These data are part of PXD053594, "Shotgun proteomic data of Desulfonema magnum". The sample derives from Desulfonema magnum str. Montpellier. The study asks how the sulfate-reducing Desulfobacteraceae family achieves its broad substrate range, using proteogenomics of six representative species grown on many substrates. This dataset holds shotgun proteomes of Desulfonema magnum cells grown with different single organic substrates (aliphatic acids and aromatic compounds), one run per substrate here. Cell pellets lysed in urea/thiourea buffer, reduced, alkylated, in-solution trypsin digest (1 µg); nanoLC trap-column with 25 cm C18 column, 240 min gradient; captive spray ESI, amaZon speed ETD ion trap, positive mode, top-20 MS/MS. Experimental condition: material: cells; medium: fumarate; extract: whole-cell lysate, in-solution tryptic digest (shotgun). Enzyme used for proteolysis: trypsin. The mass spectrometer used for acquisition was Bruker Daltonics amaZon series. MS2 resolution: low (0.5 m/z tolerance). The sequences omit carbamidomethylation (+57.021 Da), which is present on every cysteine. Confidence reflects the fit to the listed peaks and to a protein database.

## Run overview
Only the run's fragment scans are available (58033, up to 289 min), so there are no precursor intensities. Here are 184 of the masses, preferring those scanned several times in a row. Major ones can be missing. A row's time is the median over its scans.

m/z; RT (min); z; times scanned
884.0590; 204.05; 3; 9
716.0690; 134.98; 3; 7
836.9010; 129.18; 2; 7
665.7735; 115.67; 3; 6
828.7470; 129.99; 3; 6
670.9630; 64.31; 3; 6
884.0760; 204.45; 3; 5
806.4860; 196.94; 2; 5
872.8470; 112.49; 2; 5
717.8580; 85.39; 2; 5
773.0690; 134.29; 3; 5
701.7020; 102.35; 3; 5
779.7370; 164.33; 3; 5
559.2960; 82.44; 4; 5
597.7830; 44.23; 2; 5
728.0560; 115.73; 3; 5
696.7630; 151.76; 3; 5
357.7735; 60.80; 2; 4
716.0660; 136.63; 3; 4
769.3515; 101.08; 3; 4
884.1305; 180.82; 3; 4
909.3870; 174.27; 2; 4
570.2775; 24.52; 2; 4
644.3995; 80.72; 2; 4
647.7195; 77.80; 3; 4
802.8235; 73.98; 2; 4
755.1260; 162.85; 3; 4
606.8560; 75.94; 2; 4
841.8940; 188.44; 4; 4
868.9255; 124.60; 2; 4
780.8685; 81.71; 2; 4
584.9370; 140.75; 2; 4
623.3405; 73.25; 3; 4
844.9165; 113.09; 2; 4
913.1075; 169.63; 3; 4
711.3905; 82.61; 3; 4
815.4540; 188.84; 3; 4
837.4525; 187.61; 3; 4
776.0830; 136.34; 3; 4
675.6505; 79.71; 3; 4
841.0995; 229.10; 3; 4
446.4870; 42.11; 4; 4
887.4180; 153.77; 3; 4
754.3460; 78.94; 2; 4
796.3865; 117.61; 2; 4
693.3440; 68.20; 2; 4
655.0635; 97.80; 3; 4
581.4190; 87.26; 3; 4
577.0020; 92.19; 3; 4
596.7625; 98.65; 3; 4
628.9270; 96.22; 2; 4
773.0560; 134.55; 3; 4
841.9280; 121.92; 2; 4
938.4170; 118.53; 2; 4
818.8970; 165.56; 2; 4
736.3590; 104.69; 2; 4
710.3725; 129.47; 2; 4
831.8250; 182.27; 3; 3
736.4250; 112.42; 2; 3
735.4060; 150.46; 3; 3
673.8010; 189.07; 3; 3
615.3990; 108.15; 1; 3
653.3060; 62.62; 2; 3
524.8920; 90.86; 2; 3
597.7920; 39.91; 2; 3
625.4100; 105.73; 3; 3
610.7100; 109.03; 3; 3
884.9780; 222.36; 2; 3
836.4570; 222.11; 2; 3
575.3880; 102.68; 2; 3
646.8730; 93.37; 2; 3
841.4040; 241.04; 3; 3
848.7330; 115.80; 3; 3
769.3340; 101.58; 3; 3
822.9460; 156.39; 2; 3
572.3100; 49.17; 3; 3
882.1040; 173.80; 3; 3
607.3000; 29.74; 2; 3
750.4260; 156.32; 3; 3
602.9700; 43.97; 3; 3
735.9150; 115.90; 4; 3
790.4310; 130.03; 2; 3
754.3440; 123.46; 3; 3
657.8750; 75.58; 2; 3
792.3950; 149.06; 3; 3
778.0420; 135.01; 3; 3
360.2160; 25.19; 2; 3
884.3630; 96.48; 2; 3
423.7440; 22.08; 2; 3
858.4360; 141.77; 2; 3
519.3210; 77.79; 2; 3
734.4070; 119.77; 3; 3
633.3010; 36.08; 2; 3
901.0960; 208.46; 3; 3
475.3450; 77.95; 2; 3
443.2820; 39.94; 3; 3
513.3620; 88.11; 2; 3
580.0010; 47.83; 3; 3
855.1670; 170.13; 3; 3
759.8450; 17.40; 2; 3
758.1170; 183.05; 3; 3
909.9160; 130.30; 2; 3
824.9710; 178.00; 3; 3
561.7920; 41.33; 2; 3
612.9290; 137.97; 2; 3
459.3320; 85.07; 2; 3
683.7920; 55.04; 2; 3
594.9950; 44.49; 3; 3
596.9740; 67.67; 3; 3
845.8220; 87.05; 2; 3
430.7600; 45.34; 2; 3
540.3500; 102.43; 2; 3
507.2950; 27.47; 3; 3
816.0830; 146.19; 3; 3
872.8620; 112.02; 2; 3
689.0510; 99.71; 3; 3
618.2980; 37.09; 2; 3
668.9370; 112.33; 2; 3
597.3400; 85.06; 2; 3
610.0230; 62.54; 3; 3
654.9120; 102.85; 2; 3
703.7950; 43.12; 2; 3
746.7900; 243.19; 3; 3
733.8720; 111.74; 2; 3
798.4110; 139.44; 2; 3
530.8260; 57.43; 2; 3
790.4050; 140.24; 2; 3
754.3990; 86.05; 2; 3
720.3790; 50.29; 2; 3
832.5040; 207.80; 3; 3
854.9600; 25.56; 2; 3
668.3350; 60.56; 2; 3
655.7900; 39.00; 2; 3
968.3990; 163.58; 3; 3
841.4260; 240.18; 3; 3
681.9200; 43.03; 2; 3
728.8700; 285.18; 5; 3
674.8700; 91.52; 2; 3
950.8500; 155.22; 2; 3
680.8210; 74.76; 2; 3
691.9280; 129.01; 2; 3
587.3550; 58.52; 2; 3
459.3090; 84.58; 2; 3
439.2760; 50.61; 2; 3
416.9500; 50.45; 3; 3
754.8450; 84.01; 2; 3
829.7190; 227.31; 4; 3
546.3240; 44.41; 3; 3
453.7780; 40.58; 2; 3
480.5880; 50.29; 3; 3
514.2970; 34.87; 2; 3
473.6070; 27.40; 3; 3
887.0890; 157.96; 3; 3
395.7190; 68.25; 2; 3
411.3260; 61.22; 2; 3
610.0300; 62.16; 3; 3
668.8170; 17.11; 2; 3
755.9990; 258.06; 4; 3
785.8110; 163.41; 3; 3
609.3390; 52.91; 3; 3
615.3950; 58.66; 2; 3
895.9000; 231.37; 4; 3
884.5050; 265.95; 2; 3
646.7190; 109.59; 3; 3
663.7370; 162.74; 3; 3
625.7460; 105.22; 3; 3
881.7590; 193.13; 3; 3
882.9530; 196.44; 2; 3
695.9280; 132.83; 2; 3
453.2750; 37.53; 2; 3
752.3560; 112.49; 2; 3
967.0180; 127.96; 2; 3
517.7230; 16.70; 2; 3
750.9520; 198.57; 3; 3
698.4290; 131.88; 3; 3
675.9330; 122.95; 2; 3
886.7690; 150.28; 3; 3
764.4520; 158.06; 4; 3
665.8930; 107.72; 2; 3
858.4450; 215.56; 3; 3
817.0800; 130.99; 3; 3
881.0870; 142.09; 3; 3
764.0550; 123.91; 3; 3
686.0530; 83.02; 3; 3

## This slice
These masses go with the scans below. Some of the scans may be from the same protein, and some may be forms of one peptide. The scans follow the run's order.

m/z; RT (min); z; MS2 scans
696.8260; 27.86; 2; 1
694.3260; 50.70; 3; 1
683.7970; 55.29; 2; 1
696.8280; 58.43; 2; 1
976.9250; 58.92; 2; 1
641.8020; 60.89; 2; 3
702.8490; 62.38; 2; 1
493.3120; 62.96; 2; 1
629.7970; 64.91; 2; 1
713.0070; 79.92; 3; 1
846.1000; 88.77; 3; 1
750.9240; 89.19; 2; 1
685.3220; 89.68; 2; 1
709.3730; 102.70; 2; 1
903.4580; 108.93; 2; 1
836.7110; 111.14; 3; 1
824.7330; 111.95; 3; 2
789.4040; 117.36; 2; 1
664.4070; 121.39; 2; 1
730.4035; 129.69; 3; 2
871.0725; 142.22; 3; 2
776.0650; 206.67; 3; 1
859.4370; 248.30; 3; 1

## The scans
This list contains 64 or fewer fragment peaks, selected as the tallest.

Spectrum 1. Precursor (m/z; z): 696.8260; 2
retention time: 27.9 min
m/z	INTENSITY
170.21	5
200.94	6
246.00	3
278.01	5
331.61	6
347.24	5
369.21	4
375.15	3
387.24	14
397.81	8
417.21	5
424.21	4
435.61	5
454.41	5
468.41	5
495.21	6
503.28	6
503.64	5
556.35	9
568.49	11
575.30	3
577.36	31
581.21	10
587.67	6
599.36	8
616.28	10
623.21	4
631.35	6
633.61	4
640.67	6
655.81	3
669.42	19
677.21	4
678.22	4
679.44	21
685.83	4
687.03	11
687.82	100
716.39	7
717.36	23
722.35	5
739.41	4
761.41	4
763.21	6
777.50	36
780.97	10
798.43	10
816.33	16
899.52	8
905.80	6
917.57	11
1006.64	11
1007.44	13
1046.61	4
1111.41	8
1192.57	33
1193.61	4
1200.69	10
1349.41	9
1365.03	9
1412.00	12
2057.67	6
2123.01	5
Peaks accounted for: 246.00: y2 +AR, 347.24: y3 +T, 577.36: y5 +TE, 777.50: y7 +AE, 1006.64: y9 +TQ, 568.49: y10^2+ +E, 1192.57: y11 +G, 640.67: y12^2+ +S, 200.94: b2 +IS, 387.24: b4 +GE, 616.28: b6 +TQ, 816.33: b8 +AE, 917.57: b9 +T, 1046.61: b10 +E, 631.35: y12-H2O^2+, 369.21: b4-H2O, 599.36: b6-NH3, 669.42: b7-H2O, 798.43: b8-H2O, 899.52: b9-H2O, 1200.69: b12-H2O, 687.82: parent-H2O^2+, 1193.61: y11 13C
Ranked matches:
1) ISGETQAETETAR (99%)

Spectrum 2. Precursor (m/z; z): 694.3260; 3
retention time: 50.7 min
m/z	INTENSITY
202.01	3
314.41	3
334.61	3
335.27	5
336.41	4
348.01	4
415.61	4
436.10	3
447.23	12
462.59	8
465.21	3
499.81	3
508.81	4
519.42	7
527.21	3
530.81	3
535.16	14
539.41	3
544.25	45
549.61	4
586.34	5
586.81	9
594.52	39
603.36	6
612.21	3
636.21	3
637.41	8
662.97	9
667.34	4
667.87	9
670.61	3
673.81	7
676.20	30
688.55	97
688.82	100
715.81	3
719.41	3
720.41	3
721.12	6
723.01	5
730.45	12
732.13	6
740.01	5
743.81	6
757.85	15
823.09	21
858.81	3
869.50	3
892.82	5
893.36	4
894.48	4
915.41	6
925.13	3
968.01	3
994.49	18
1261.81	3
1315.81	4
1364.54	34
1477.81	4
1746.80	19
Peaks accounted for: 335.27: y3 +TSK, 436.10: y4 +T, 893.36: y7 +YYM, 447.23: y7^2+, 994.49: y8 +T, 612.21: y11^2+ +GTA, 508.81: b10^2+, 544.25: b11^2+ +A, 1746.80: b16, 603.36: y11-H2O^2+, 535.16: b11-H2O^2+, 539.41: a5, 594.52: y16^3+ or b12^2+, 676.20: y13^2+ or b13^2+, 730.45: y6 or b6, 757.85: y14^2+ or b14^2+, 688.55: parent-H2O^3+
Ranked matches:
1) KATHEYGAGTATYYMTTSK (99%)

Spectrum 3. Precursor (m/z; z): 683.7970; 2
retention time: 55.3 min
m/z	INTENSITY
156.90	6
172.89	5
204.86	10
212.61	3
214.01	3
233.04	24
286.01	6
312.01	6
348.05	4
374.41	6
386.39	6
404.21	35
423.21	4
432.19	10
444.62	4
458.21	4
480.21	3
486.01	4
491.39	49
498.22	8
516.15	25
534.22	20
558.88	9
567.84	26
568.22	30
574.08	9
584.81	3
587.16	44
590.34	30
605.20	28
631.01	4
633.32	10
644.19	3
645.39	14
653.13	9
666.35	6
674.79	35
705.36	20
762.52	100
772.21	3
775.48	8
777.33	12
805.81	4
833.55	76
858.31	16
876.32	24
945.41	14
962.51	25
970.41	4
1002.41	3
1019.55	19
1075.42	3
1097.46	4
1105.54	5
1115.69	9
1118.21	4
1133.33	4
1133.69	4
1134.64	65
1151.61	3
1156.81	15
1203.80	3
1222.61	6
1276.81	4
Peaks accounted for: 404.21: y4, 491.39: y5 +S, 590.34: y6 +V, 705.36: y7 +D, 762.52: y8 +G, 833.55: y9 +A, 962.51: y10 +E, 1019.55: y11 +G, 1134.64: y12 +D, 568.22: y12^2+, 633.32: y13^2+ +M, 233.04: b2 +TM, 348.05: b3 +D, 534.22: b5 +GE, 605.20: b6 +A, 777.33: b8 +GD, 876.32: b9 +V, 1133.33: b12 +SGL, 386.39: y4-H2O, 558.88: y12-H2O^2+, 516.15: b5-H2O, 587.16: b6-H2O, 644.19: b7-H2O, 858.31: b9-H2O, 1115.69: b12-H2O, 1105.54: a12, 945.41: b10-H2O or y10-NH3, 674.79: parent-H2O^2+
Ranked matches:
1) TMDGEAGDVSGLSK (99%)

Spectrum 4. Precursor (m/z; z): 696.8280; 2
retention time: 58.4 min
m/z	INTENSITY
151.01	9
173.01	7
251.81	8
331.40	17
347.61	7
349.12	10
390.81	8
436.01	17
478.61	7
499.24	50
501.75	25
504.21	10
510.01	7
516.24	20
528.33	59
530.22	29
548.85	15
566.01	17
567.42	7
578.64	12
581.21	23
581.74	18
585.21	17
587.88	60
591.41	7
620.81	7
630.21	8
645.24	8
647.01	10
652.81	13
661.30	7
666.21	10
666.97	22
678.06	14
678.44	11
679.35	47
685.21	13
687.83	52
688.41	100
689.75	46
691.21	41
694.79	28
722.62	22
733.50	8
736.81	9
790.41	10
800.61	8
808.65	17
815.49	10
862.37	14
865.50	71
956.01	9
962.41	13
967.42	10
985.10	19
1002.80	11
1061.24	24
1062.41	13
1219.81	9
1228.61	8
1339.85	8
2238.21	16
Peaks accounted for: 331.40: y3 +GVR, 694.79: y6 +YSL, 347.61: y6^2+, 808.65: y7 +N, 865.50: y8 +G, 1002.80: y9 +H, 501.75: y9^2+, 587.88: y11^2+ +DG, 661.30: y12^2+ +F, 528.33: b5, 585.21: b6 +G, 862.37: b8 +NY, 790.41: y7-H2O, 567.42: b6-H2O, 687.83: parent-H2O^2+
Ranked matches:
1) AFDGHGNYSLGVR (99%)

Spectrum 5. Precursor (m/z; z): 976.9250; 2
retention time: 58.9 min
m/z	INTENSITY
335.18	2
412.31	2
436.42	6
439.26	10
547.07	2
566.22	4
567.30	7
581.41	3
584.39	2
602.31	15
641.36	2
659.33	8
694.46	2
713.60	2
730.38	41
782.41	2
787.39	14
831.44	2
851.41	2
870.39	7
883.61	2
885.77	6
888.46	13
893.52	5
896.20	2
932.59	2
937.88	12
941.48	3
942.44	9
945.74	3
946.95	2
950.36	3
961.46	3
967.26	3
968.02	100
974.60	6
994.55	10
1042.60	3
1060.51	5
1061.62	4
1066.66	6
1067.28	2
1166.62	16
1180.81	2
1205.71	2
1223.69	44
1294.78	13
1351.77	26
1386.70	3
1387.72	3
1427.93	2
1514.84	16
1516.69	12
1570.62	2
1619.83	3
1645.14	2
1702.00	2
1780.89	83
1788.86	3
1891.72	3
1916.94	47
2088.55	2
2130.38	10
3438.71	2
Compared with scan 2, this peptide measures about 128.12 Da lighter. Shared peaks include that scan's y3, y4, y7 and y8.
Peaks accounted for: 335.18: y3 +TSK, 436.42: y4 +T, 567.30: y5 +M, 893.52: y7 +YY, 994.55: y8 +T, 1166.62: y10 +TA, 1223.69: y11 +G, 1294.78: y12 +A, 1351.77: y13 +G, 1514.84: y14 +Y, 1780.89: y16 +HE, 439.26: b4, 602.31: b5 +Y, 659.33: b6 +G, 787.39: b8 +AG, 888.46: b9 +T, 1060.51: b11 +AT, 1386.70: b13 +YY, 584.39: b5-H2O, 641.36: b6-H2O, 870.39: b9-H2O, 942.44: b10-NH3, 1042.60: b11-H2O, 1788.86: b17-H2O, 730.38: y6 or b7, 968.02: parent-H2O^2+, 1061.62: b11 13C, 1387.72: b13 13C
Ranked matches:
1) ATHEYGAGTATYYMTTSK (99%)

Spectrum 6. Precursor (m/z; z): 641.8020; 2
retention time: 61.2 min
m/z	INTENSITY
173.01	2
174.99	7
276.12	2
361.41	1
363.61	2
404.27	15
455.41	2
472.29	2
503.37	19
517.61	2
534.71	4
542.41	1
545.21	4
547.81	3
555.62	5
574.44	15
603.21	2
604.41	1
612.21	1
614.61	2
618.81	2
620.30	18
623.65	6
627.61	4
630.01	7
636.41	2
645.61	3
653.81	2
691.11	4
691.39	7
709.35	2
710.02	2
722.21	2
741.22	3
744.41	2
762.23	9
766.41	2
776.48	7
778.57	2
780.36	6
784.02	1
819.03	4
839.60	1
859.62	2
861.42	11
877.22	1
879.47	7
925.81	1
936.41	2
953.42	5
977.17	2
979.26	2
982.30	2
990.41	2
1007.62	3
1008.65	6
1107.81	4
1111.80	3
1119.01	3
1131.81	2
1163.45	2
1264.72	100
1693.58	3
Peaks accounted for: 276.12: y2 +TR, 404.27: y3 +Q, 503.37: y4 +V, 574.44: y5 +A, 776.48: y7 +MA, 709.35: b7, 780.36: b8 +A, 879.47: b9 +V, 1007.62: b10 +Q, 620.30: b6-H2O, 691.39: b7-H2O, 762.23: b8-H2O, 861.42: b9-H2O
Ranked matches:
1) GSFNTMAAVQTR (99%)

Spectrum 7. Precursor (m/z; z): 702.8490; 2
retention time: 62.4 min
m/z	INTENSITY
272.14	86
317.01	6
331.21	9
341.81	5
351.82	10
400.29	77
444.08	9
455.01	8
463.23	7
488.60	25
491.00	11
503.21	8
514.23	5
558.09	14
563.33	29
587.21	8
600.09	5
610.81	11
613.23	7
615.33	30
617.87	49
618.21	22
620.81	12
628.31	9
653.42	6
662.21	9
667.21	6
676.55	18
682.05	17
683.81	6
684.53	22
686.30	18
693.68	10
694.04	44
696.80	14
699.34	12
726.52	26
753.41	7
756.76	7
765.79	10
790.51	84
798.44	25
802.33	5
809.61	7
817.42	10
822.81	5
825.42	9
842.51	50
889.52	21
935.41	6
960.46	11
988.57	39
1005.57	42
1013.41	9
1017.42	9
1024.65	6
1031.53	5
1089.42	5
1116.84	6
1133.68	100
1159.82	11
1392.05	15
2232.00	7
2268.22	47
Peaks accounted for: 272.14: y2 +PR, 400.29: y3 +Q, 563.33: y4 +Y, 676.55: y5 +I, 790.51: y6 +N, 889.52: y7 +V, 960.46: y8 +A, 1017.42: y9 +G, 617.87: y11^2+ +CG, 653.42: y12^2+ +A, 331.21: b3 +VAC, 615.33: b7, 842.51: b9 +NI, 1005.57: b10 +Y, 1133.68: b11 +Q, 825.42: b9-NH3, 988.57: b10-NH3, 694.04: parent-H2O^2+
Ranked matches:
1) VACGGAVNIYQPR (99%)

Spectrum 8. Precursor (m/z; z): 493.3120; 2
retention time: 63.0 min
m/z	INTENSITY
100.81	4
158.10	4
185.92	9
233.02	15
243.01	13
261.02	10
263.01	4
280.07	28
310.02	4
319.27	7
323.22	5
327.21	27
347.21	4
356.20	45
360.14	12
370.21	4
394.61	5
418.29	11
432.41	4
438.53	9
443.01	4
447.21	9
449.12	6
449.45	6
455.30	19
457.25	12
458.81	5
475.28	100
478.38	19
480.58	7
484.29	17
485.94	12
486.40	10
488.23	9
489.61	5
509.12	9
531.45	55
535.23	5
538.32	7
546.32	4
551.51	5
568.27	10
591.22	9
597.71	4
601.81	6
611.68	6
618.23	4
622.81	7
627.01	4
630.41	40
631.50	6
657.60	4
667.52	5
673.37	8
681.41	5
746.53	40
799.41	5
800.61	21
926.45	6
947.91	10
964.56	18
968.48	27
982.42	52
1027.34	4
Peaks accounted for: 319.27: y3 +TAK, 418.29: y4 +V, 531.45: y5 +I, 630.41: y6 +V, 800.61: y8 +GL, 185.92: b2 +NA, 243.01: b3 +G, 356.20: b4 +L, 455.30: b5 +V, 568.27: b6 +I, 667.52: b7 +V, 158.10: a2, 484.29: parent-H2O^2+, 631.50: y6 13C
Ranked matches:
1) NAGLVIVTAK (98%)

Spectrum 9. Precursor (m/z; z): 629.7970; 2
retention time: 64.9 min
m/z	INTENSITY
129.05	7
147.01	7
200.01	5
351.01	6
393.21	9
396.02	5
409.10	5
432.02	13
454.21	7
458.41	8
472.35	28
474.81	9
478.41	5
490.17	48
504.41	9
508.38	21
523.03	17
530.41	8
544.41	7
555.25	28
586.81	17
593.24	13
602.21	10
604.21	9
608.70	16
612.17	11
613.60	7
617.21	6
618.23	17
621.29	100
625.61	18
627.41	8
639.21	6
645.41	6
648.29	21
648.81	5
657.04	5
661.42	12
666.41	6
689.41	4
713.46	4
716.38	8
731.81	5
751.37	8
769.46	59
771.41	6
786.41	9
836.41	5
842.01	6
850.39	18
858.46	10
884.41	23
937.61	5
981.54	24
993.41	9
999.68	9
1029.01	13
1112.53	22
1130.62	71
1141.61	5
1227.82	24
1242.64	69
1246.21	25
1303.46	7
Peaks accounted for: 147.01: y1 +K, 409.10: y3 +MM, 508.38: y4 +V, 769.46: y6 +NF, 884.41: y7 +D, 999.68: y8 +D, 1130.62: y9 +M, 490.17: b4, 604.21: b5 +N, 751.37: b6 +F, 850.39: b7 +V, 981.54: b8 +M, 1112.53: b9 +M, 129.05: y1-H2O, 472.35: b4-H2O
Ranked matches:
1) KMDDNFVMMK (99%)

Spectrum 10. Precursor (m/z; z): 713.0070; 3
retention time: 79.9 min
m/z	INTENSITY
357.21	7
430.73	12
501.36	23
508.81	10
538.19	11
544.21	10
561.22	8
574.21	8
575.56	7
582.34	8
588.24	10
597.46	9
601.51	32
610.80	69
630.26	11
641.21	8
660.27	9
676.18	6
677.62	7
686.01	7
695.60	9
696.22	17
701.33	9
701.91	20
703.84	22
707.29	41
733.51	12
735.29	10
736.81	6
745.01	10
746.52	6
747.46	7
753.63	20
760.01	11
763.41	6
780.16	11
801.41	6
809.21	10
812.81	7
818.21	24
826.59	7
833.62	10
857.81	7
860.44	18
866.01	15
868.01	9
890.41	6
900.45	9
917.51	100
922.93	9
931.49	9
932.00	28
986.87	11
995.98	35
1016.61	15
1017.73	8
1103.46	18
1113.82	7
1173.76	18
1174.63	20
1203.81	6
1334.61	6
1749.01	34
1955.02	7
Peaks accounted for: 746.52: y6, 860.44: y7 +N, 917.51: y8 +G, 1016.61: y9 +V, 508.81: y9^2+, 582.34: y10^2+ +F, 703.84: y13^2+ +GAD, 660.27: b6, 561.22: b11^2+, 610.80: b12^2+ +V, 696.22: b14^2+ +GN, 753.63: b15^2+ +D, 818.21: b16^2+ +E, 1749.01: b17 +I, 995.98: b19^2+ +IE, 900.45: y8-NH3, 1103.46: b11-H2O, 630.26: b13-H2O^2+, 745.01: b15-H2O^2+, 866.01: b17-H2O^2+, 931.49: b18^2+ or y18-H2O^2+, 707.29: parent-H2O^3+, 1017.73: y9 13C
Ranked matches:
1) EKEASDAGADFVGNDEIIEK (99%)

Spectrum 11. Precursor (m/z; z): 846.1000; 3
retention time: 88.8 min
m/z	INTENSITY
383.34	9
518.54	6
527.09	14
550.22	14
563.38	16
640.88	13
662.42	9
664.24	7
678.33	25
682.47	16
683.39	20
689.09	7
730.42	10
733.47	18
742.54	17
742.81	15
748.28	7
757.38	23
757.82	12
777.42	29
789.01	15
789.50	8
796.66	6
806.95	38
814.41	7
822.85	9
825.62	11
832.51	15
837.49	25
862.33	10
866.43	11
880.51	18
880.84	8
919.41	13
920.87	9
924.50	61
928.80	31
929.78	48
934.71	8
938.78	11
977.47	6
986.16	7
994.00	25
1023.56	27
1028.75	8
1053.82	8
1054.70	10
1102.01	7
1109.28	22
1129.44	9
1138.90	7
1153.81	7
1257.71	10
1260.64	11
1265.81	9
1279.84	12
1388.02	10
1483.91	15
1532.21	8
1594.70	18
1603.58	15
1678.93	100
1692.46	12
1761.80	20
Peaks accounted for: 550.22: y5, 678.33: y6 +Q, 777.42: y7 +V, 924.50: y8 +F, 1023.56: y9 +V, 1257.71: y11 +SF, 742.54: y13^2+ +PE, 383.34: b3 +ILR, 682.47: b6 +PSD, 796.66: b7 +N, 1279.84: b11, 757.38: b13^2+ +SF, 880.51: b15^2+ +VF, 929.78: b16^2+ +V, 994.00: b17^2+ +Q, 733.47: y13-H2O^2+, 806.95: y14^2+ or b14^2+
Ranked matches:
1) ILRPSDNKEPESFVFVQCAGSR (99%)

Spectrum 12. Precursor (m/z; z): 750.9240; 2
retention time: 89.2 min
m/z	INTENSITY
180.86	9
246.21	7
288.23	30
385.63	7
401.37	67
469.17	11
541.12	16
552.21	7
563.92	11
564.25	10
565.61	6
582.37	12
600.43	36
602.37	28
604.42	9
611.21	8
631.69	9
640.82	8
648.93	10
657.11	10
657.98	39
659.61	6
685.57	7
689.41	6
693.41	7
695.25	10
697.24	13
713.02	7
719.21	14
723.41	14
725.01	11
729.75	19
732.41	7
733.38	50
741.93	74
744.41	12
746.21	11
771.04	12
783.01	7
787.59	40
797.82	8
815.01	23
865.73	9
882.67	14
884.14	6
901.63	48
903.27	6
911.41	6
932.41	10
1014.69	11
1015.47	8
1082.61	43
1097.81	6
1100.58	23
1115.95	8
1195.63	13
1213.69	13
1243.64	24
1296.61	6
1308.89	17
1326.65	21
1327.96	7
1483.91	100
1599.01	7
Peaks accounted for: 288.23: y2 +IR, 401.37: y3 +I, 787.59: y7, 901.63: y8 +N, 1014.69: y9 +L, 1243.64: y11 +QT, 657.98: y12^2+ +A, 600.43: b6, 1100.58: b11, 1213.69: b12 +I, 1326.65: b13 +I, 1097.81: y10-H2O, 1296.61: y12-H2O, 648.93: y12-H2O^2+, 469.17: b5-H2O, 582.37: b6-H2O, 697.24: b7-NH3, 1082.61: b11-H2O, 1195.63: b12-H2O, 1308.89: b13-H2O, 741.93: parent-H2O^2+
Ranked matches:
1) SVAQTLNGETVIIR (98%)

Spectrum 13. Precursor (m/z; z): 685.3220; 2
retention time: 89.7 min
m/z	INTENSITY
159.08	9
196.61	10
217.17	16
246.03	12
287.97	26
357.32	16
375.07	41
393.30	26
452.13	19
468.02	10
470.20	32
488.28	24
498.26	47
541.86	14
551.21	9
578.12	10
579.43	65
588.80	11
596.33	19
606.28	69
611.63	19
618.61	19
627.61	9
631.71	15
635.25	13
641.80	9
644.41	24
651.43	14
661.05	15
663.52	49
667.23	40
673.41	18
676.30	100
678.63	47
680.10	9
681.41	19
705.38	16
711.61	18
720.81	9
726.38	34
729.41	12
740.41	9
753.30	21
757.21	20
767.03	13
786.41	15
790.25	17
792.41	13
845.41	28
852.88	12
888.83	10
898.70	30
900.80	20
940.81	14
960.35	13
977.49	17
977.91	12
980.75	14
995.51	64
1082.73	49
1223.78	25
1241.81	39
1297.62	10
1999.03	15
Peaks accounted for: 246.03: y2 +VK, 393.30: y3 +F, 579.43: y5 +GE, 726.38: y6 +F, 898.70: y8 +GD, 995.51: y9 +P, 498.26: y9^2+, 1082.73: y10 +S, 541.86: y10^2+, 606.28: y11^2+ +E, 641.80: y12^2+ +A, 159.08: b2 +SA, 287.97: b3 +E, 375.07: b4 +S, 644.41: b7 +PGD, 977.49: b10 +FGE, 1223.78: b12 +FV, 357.32: b4-H2O, 676.30: parent-H2O^2+
Ranked matches:
1) SAESPGDFGEFVK (99%)

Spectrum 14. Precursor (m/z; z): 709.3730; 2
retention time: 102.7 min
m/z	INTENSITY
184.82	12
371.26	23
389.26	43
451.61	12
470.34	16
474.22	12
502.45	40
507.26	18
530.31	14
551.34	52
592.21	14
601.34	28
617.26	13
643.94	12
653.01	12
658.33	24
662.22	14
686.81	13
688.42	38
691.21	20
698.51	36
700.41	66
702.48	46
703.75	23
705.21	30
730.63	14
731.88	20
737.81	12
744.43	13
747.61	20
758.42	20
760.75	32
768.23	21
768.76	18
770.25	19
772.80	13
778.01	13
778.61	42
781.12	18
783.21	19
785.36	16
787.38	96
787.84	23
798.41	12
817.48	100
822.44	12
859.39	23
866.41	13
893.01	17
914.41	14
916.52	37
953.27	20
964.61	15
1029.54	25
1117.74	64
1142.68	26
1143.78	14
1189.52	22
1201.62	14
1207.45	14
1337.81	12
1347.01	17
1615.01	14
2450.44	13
Peaks accounted for: 389.26: y3 +ITR, 502.45: y4 +L, 688.42: y6 +EG, 817.48: y7 +E, 916.52: y8 +V, 617.26: y11^2+ +ADM, 653.01: y12^2+ +A, 371.26: b4, 601.34: b6 +MV, 859.39: b8 +EE, 1029.54: b10 +GL, 1142.68: b11 +I, 643.94: y12-H2O^2+, 474.22: a5, 700.41: parent-H2O^2+, 1143.78: b11 13C
Ranked matches:
1) IAADMVEEGLITR (99%)

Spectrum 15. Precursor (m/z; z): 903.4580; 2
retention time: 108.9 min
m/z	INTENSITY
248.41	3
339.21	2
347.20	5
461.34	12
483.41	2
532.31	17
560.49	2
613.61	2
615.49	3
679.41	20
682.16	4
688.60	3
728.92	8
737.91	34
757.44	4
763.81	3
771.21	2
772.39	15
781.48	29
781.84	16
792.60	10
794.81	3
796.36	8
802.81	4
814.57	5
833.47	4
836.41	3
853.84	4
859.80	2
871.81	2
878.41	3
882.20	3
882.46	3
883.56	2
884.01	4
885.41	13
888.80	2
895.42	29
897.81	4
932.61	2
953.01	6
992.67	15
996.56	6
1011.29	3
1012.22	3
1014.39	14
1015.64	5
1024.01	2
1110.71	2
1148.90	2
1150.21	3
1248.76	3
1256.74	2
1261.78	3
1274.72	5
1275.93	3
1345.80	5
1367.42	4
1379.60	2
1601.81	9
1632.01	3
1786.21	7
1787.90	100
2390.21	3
Peaks accounted for: 347.20: y3 +TAR, 461.34: y4 +N, 532.31: y5 +A, 679.41: y6 +F, 792.60: y7 +L, 992.67: y9 +SL, 1248.76: y11 +QQ, 737.91: y13^2+ +PE, 781.48: y14^2+ +S, 814.57: b7, 1014.39: b9 +SL, 1274.72: b11 +LF, 1345.80: b12 +A, 1632.01: b15 +NTA, 728.92: y13-H2O^2+, 772.39: y14-H2O^2+, 796.36: b7-H2O, 996.56: b9-H2O, 1110.71: b10-NH3, 1256.74: b11-H2O, 895.42: parent-NH3^2+
Ranked matches:
1) LMSPEQQSLLFANTAR (99%)

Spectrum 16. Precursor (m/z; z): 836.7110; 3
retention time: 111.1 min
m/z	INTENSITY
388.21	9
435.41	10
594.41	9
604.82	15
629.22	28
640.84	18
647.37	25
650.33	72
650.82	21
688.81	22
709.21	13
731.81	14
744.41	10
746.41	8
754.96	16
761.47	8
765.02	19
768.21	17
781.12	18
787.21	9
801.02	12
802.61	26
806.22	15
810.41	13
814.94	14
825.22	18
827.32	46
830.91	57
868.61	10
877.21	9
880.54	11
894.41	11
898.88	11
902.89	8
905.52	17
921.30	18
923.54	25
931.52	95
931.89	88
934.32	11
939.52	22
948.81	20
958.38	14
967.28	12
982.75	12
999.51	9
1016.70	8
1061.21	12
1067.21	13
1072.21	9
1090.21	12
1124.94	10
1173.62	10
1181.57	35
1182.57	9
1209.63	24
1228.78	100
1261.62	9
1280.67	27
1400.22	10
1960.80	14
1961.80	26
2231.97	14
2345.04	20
Peaks accounted for: 1228.78: y11, 650.33: y12^2+ +A, 781.12: y15^2+ +GGF, 902.89: y17^2+ +DE, 931.52: y18^2+ +G, 1016.70: y20^2+ +AV, 1067.21: y21^2+ +T, 647.37: b6, 1209.63: b12, 1280.67: b13 +A, 640.84: b13^2+, 746.41: b15^2+ +PN, 1124.94: b22^2+, 1181.57: b23^2+ +I, 830.91: parent-H2O^3+
Ranked matches:
1) NFNTAVGDEGGFAPNLNSNEEAIK (90%)

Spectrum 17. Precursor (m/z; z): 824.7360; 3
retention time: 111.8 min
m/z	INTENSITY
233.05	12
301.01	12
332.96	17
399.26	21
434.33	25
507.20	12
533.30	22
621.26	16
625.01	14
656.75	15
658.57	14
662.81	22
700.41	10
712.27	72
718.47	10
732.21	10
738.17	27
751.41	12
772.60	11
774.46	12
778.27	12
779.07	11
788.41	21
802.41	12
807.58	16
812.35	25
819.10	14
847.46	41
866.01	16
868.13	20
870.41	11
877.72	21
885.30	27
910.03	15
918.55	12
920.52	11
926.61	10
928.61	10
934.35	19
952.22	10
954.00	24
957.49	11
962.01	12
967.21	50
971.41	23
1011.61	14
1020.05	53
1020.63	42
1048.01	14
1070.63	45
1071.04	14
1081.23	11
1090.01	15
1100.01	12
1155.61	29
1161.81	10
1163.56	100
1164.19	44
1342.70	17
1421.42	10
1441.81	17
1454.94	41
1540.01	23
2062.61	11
Peaks accounted for: 434.33: y4, 533.30: y5 +V, 718.47: y7 +NA, 847.46: y8 +E, 918.55: y9 +A, 751.41: y15^2+, 399.26: b4, 971.41: b9, 621.26: b12^2+ +GNV, 1342.70: b13 +T, 1441.81: b14 +V, 778.27: b15^2+ +I, 1020.05: b20^2+, 1070.63: b21^2+ +T, 1163.56: b23^2+ +GE, 662.81: b13-H2O^2+, 712.27: b14-H2O^2+, 1090.01: b22-H2O^2+, 700.41: y7-H2O or a7, 819.10: parent-H2O^3+
Ranked matches:
1) VAEVEEAENGNVTVIAENAVTGEK (90%)

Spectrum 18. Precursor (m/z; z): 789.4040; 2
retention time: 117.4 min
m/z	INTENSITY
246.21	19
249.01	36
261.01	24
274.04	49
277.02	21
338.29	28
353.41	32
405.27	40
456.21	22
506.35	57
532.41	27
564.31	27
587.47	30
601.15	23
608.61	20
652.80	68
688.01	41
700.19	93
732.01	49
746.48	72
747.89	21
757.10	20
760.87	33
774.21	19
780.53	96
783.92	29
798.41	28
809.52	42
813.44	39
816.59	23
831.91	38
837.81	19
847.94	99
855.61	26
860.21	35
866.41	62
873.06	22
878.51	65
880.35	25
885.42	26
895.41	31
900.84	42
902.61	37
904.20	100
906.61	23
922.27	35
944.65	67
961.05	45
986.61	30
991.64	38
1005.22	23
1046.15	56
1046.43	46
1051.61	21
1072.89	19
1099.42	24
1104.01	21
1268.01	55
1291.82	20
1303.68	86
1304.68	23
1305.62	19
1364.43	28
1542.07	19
Peaks accounted for: 274.04: y2 +VR, 405.27: y3 +M, 506.35: y4 +T, 878.51: y7 +MIQ, 991.64: y8 +L, 587.47: b5, 944.65: b8 +LMI, 813.44: b7-H2O, 780.53: parent-H2O^2+
Ranked matches:
1) LTDEQLMIQTMVR (99%)

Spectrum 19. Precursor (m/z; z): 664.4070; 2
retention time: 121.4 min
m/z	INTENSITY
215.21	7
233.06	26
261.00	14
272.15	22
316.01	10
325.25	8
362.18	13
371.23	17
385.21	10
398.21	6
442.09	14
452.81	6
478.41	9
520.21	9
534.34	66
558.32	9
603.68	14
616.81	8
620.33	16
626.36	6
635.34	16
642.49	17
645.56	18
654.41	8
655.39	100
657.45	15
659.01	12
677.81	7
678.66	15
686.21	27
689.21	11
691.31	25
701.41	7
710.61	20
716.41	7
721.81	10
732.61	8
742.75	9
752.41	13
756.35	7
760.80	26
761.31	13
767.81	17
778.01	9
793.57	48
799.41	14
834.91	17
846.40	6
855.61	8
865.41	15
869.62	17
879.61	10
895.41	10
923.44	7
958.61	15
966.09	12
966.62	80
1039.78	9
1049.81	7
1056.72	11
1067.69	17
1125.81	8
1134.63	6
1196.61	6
Peaks accounted for: 272.15: y2 +PR, 371.23: y3 +V, 442.09: y4 +A, 642.49: y6 +LS, 756.35: y7 +N, 869.62: y8 +I, 966.62: y9 +P, 1067.69: y10 +T, 534.34: y10^2+, 261.00: b2 +FI, 362.18: b3 +T, 686.21: b6 +PIN, 799.41: b7 +L, 1056.72: b10 +SAV, 233.06: a2, 655.39: parent-H2O^2+
Ranked matches:
1) FITPINLSAVPR (99%)

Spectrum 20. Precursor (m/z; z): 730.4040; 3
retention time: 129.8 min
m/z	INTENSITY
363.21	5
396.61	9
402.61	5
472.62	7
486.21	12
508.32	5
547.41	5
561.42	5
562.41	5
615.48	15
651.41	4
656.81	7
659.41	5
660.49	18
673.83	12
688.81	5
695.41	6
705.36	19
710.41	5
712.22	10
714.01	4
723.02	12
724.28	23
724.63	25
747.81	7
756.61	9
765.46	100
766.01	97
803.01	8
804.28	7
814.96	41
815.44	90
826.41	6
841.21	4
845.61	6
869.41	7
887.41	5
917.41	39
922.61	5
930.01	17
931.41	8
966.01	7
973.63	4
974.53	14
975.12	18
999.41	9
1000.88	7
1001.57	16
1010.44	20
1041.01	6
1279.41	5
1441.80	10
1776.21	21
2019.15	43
Peaks accounted for: 688.81: y12^2+, 765.46: y14^2+ +PG, 815.44: y15^2+ +V, 1776.21: y16 +F, 917.41: y17^2+ +G, 974.53: y18^2+ +D, 2019.15: y19 +A, 1010.44: y19^2+, 673.83: y19^3+, 561.42: b6, 660.49: b7 +V, 887.41: b17^2+, 922.61: b18^2+ +A, 756.61: y14-H2O^2+, 724.63: parent-H2O^3+
Ranked matches:
1) AVADGFVPGETLFPIEEAAKK (90%)

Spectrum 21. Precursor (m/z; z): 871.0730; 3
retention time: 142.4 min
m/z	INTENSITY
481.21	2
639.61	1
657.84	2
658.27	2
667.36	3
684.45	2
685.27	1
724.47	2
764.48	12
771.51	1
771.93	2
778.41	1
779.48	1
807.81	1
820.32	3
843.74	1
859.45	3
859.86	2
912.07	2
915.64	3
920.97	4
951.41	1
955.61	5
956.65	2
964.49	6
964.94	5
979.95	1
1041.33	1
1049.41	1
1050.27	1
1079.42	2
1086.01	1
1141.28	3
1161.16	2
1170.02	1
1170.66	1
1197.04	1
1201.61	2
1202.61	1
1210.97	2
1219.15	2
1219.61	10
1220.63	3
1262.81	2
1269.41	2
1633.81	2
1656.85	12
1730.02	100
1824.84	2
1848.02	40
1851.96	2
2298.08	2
Peaks accounted for: 764.48: y6, 1656.85: y14, 920.97: y16^2+ +AI, 964.49: y17^2+ +S, 684.45: b8, 771.51: b9 +S, 955.61: b11 +AI, 1170.66: b13 +NT, 1848.02: b19, 1219.15: b24^2+, 915.64: b19-H2O^2+, 956.65: b11 13C
Ranked matches:
1) SGAVAQGLSAINTYIGENTPDDYVR (90%)

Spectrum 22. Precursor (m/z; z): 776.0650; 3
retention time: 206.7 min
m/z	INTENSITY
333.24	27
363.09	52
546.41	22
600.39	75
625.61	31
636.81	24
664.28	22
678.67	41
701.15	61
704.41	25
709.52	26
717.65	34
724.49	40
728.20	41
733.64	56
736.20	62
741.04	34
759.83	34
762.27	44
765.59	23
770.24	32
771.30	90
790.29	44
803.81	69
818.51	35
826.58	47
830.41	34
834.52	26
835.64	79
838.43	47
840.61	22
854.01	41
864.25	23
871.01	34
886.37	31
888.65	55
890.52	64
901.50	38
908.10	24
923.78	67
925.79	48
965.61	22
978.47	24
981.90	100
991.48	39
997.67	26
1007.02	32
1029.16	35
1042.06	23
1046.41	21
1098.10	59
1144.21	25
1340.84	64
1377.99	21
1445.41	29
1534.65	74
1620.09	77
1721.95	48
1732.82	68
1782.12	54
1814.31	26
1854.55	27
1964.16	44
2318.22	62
Peaks accounted for: 333.24: y3 +TGR, 733.64: y13^2+, 790.29: y14^2+ +I, 818.51: y15^2+ +G, 546.41: y15^3+, 890.52: y17^2+ +GS, 925.79: y18^2+ +A, 1964.16: y19 +L, 704.41: y20^3+ +F, 363.09: b3 +TNF, 923.78: b18^2+, 997.67: b19^2+ +F, 770.24: parent-H2O^3+
Ranked matches:
1) TNFLAGSGINSSFAVHQDFTGR (90%)

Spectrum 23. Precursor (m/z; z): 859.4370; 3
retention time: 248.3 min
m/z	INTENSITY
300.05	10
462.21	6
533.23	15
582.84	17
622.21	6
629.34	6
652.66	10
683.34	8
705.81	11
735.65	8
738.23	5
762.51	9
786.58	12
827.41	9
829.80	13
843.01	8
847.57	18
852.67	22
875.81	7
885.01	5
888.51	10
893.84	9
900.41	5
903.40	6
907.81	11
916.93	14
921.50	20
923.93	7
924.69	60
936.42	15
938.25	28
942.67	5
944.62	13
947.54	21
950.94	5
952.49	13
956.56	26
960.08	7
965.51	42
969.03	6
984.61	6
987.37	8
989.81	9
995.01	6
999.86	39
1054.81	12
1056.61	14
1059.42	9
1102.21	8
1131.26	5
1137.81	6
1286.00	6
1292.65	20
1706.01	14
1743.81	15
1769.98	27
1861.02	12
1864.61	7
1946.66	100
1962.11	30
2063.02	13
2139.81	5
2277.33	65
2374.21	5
Peaks accounted for: 300.05: y3 +PLA, 629.34: y6 +TDL, 827.41: y8 +VV, 956.56: y9 +E, 683.34: b6, 533.23: b9^2+ +PWV, 582.84: b10^2+ +V, 1292.65: b11 +Q, 875.81: b15^2+, 924.69: b16^2+ +V, 2277.33: b20, 2374.21: b21 +P, 762.51: b7-H2O, 965.51: b17-H2O^2+
Ranked matches:
1) DGHELMPWVVQTVQEVVTDLPLA (90%)

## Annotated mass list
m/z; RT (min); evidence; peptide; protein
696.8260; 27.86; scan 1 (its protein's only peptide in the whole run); ISGETQAETETAR; aor1 (rests on one peptide)
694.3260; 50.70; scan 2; KATHEYGAGTATYYMTTSK; aprA
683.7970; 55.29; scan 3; TMDGEAGDVSGLSK; Pterin-binding domain-containing protein (A0A975BHW6)
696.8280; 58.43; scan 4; AFDGHGNYSLGVR; rplE
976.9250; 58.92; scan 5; ATHEYGAGTATYYMTTSK; aprA
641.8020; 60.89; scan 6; GSFNTMAAVQTR; Uncharacterized protein (A0A975BNW1)
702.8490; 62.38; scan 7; VACGGAVNIYQPR; aprA
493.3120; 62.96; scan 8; NAGLVIVTAK; bcd
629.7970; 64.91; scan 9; KMDDNFVMMK; Uncharacterized protein (A0A975BNW1)
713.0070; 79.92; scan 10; EKEASDAGADFVGNDEIIEK; rplA
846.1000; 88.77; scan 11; ILRPSDNKEPESFVFVQCAGSR; qmoA
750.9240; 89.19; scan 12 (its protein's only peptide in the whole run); SVAQTLNGETVIIR; GAF domain-containing protein (A0A975BN32) (rests on one peptide)
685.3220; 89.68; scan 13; SAESPGDFGEFVK; rplA
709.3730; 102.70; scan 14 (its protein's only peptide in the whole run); IAADMVEEGLITR; ppdK (rests on one peptide)
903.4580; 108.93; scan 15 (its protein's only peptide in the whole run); LMSPEQQSLLFANTAR; katA (rests on one peptide)
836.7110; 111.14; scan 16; NFNTAVGDEGGFAPNLNSNEEAIK; eno
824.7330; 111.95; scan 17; VAEVEEAENGNVTVIAENAVTGEK; qmoA
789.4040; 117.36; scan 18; LTDEQLMIQTMVR; bcd
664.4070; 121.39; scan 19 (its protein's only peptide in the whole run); FITPINLSAVPR; Acetyl-CoA hydrolase/transferase family protein, GNAT domain-containing (A0A975GSS6) (rests on one peptide)
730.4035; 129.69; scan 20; AVADGFVPGETLFPIEEAAKK; ilvC
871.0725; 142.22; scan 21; SGAVAQGLSAINTYIGENTPDDYVR; aprA
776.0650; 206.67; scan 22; TNFLAGSGINSSFAVHQDFTGR; ilvC
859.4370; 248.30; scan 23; DGHELMPWVVQTVQEVVTDLPLA; Pterin-binding domain-containing protein (A0A975BHW6)

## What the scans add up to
- Scans 2, 5, 7 and 21: 4 peptides of Adenylylsulfate reductase, subunit alpha (aprA, A0A975BU68). These scans cover residues 63-87, 224-236 and 541-559 of its 660 residues.
- Scans 3 and 23: 2 peptides of Pterin-binding domain-containing protein (dnm_013350, A0A975BHW6). These scans cover residues 52-74 and 260-273 of its 298 residues.
- Scans 6 and 9: 2 peptides of Uncharacterized protein (dnm_047590, A0A975BNW1). These scans cover residues 23-34 and 74-83 of its 89 residues.
- Scans 8 and 18: 2 peptides of Cyclohex-1-ene-1-carbonyl-CoA dehydrogenase (bcd, A0A975BPD5). These scans cover residues 8-20 and 165-174 of its 387 residues.
- Scans 10 and 13: 2 peptides of Large ribosomal subunit protein uL1 (rplA, A0A975BHK9). These scans cover residues 17-29 and 85-104 of its 235 residues.
- Scans 11 and 17: 2 peptides of Quinone interacting membrane bound oxidoreductase, subunit A (qmoA, A0A975BUM0). These scans cover residues 232-253 and 319-342 of its 418 residues.
- Scans 20 and 22: 2 peptides of Ketol-acid reductoisomerase (ilvC, A0A975GLE7). These scans cover residues 70-90 and 158-179 of its 348 residues.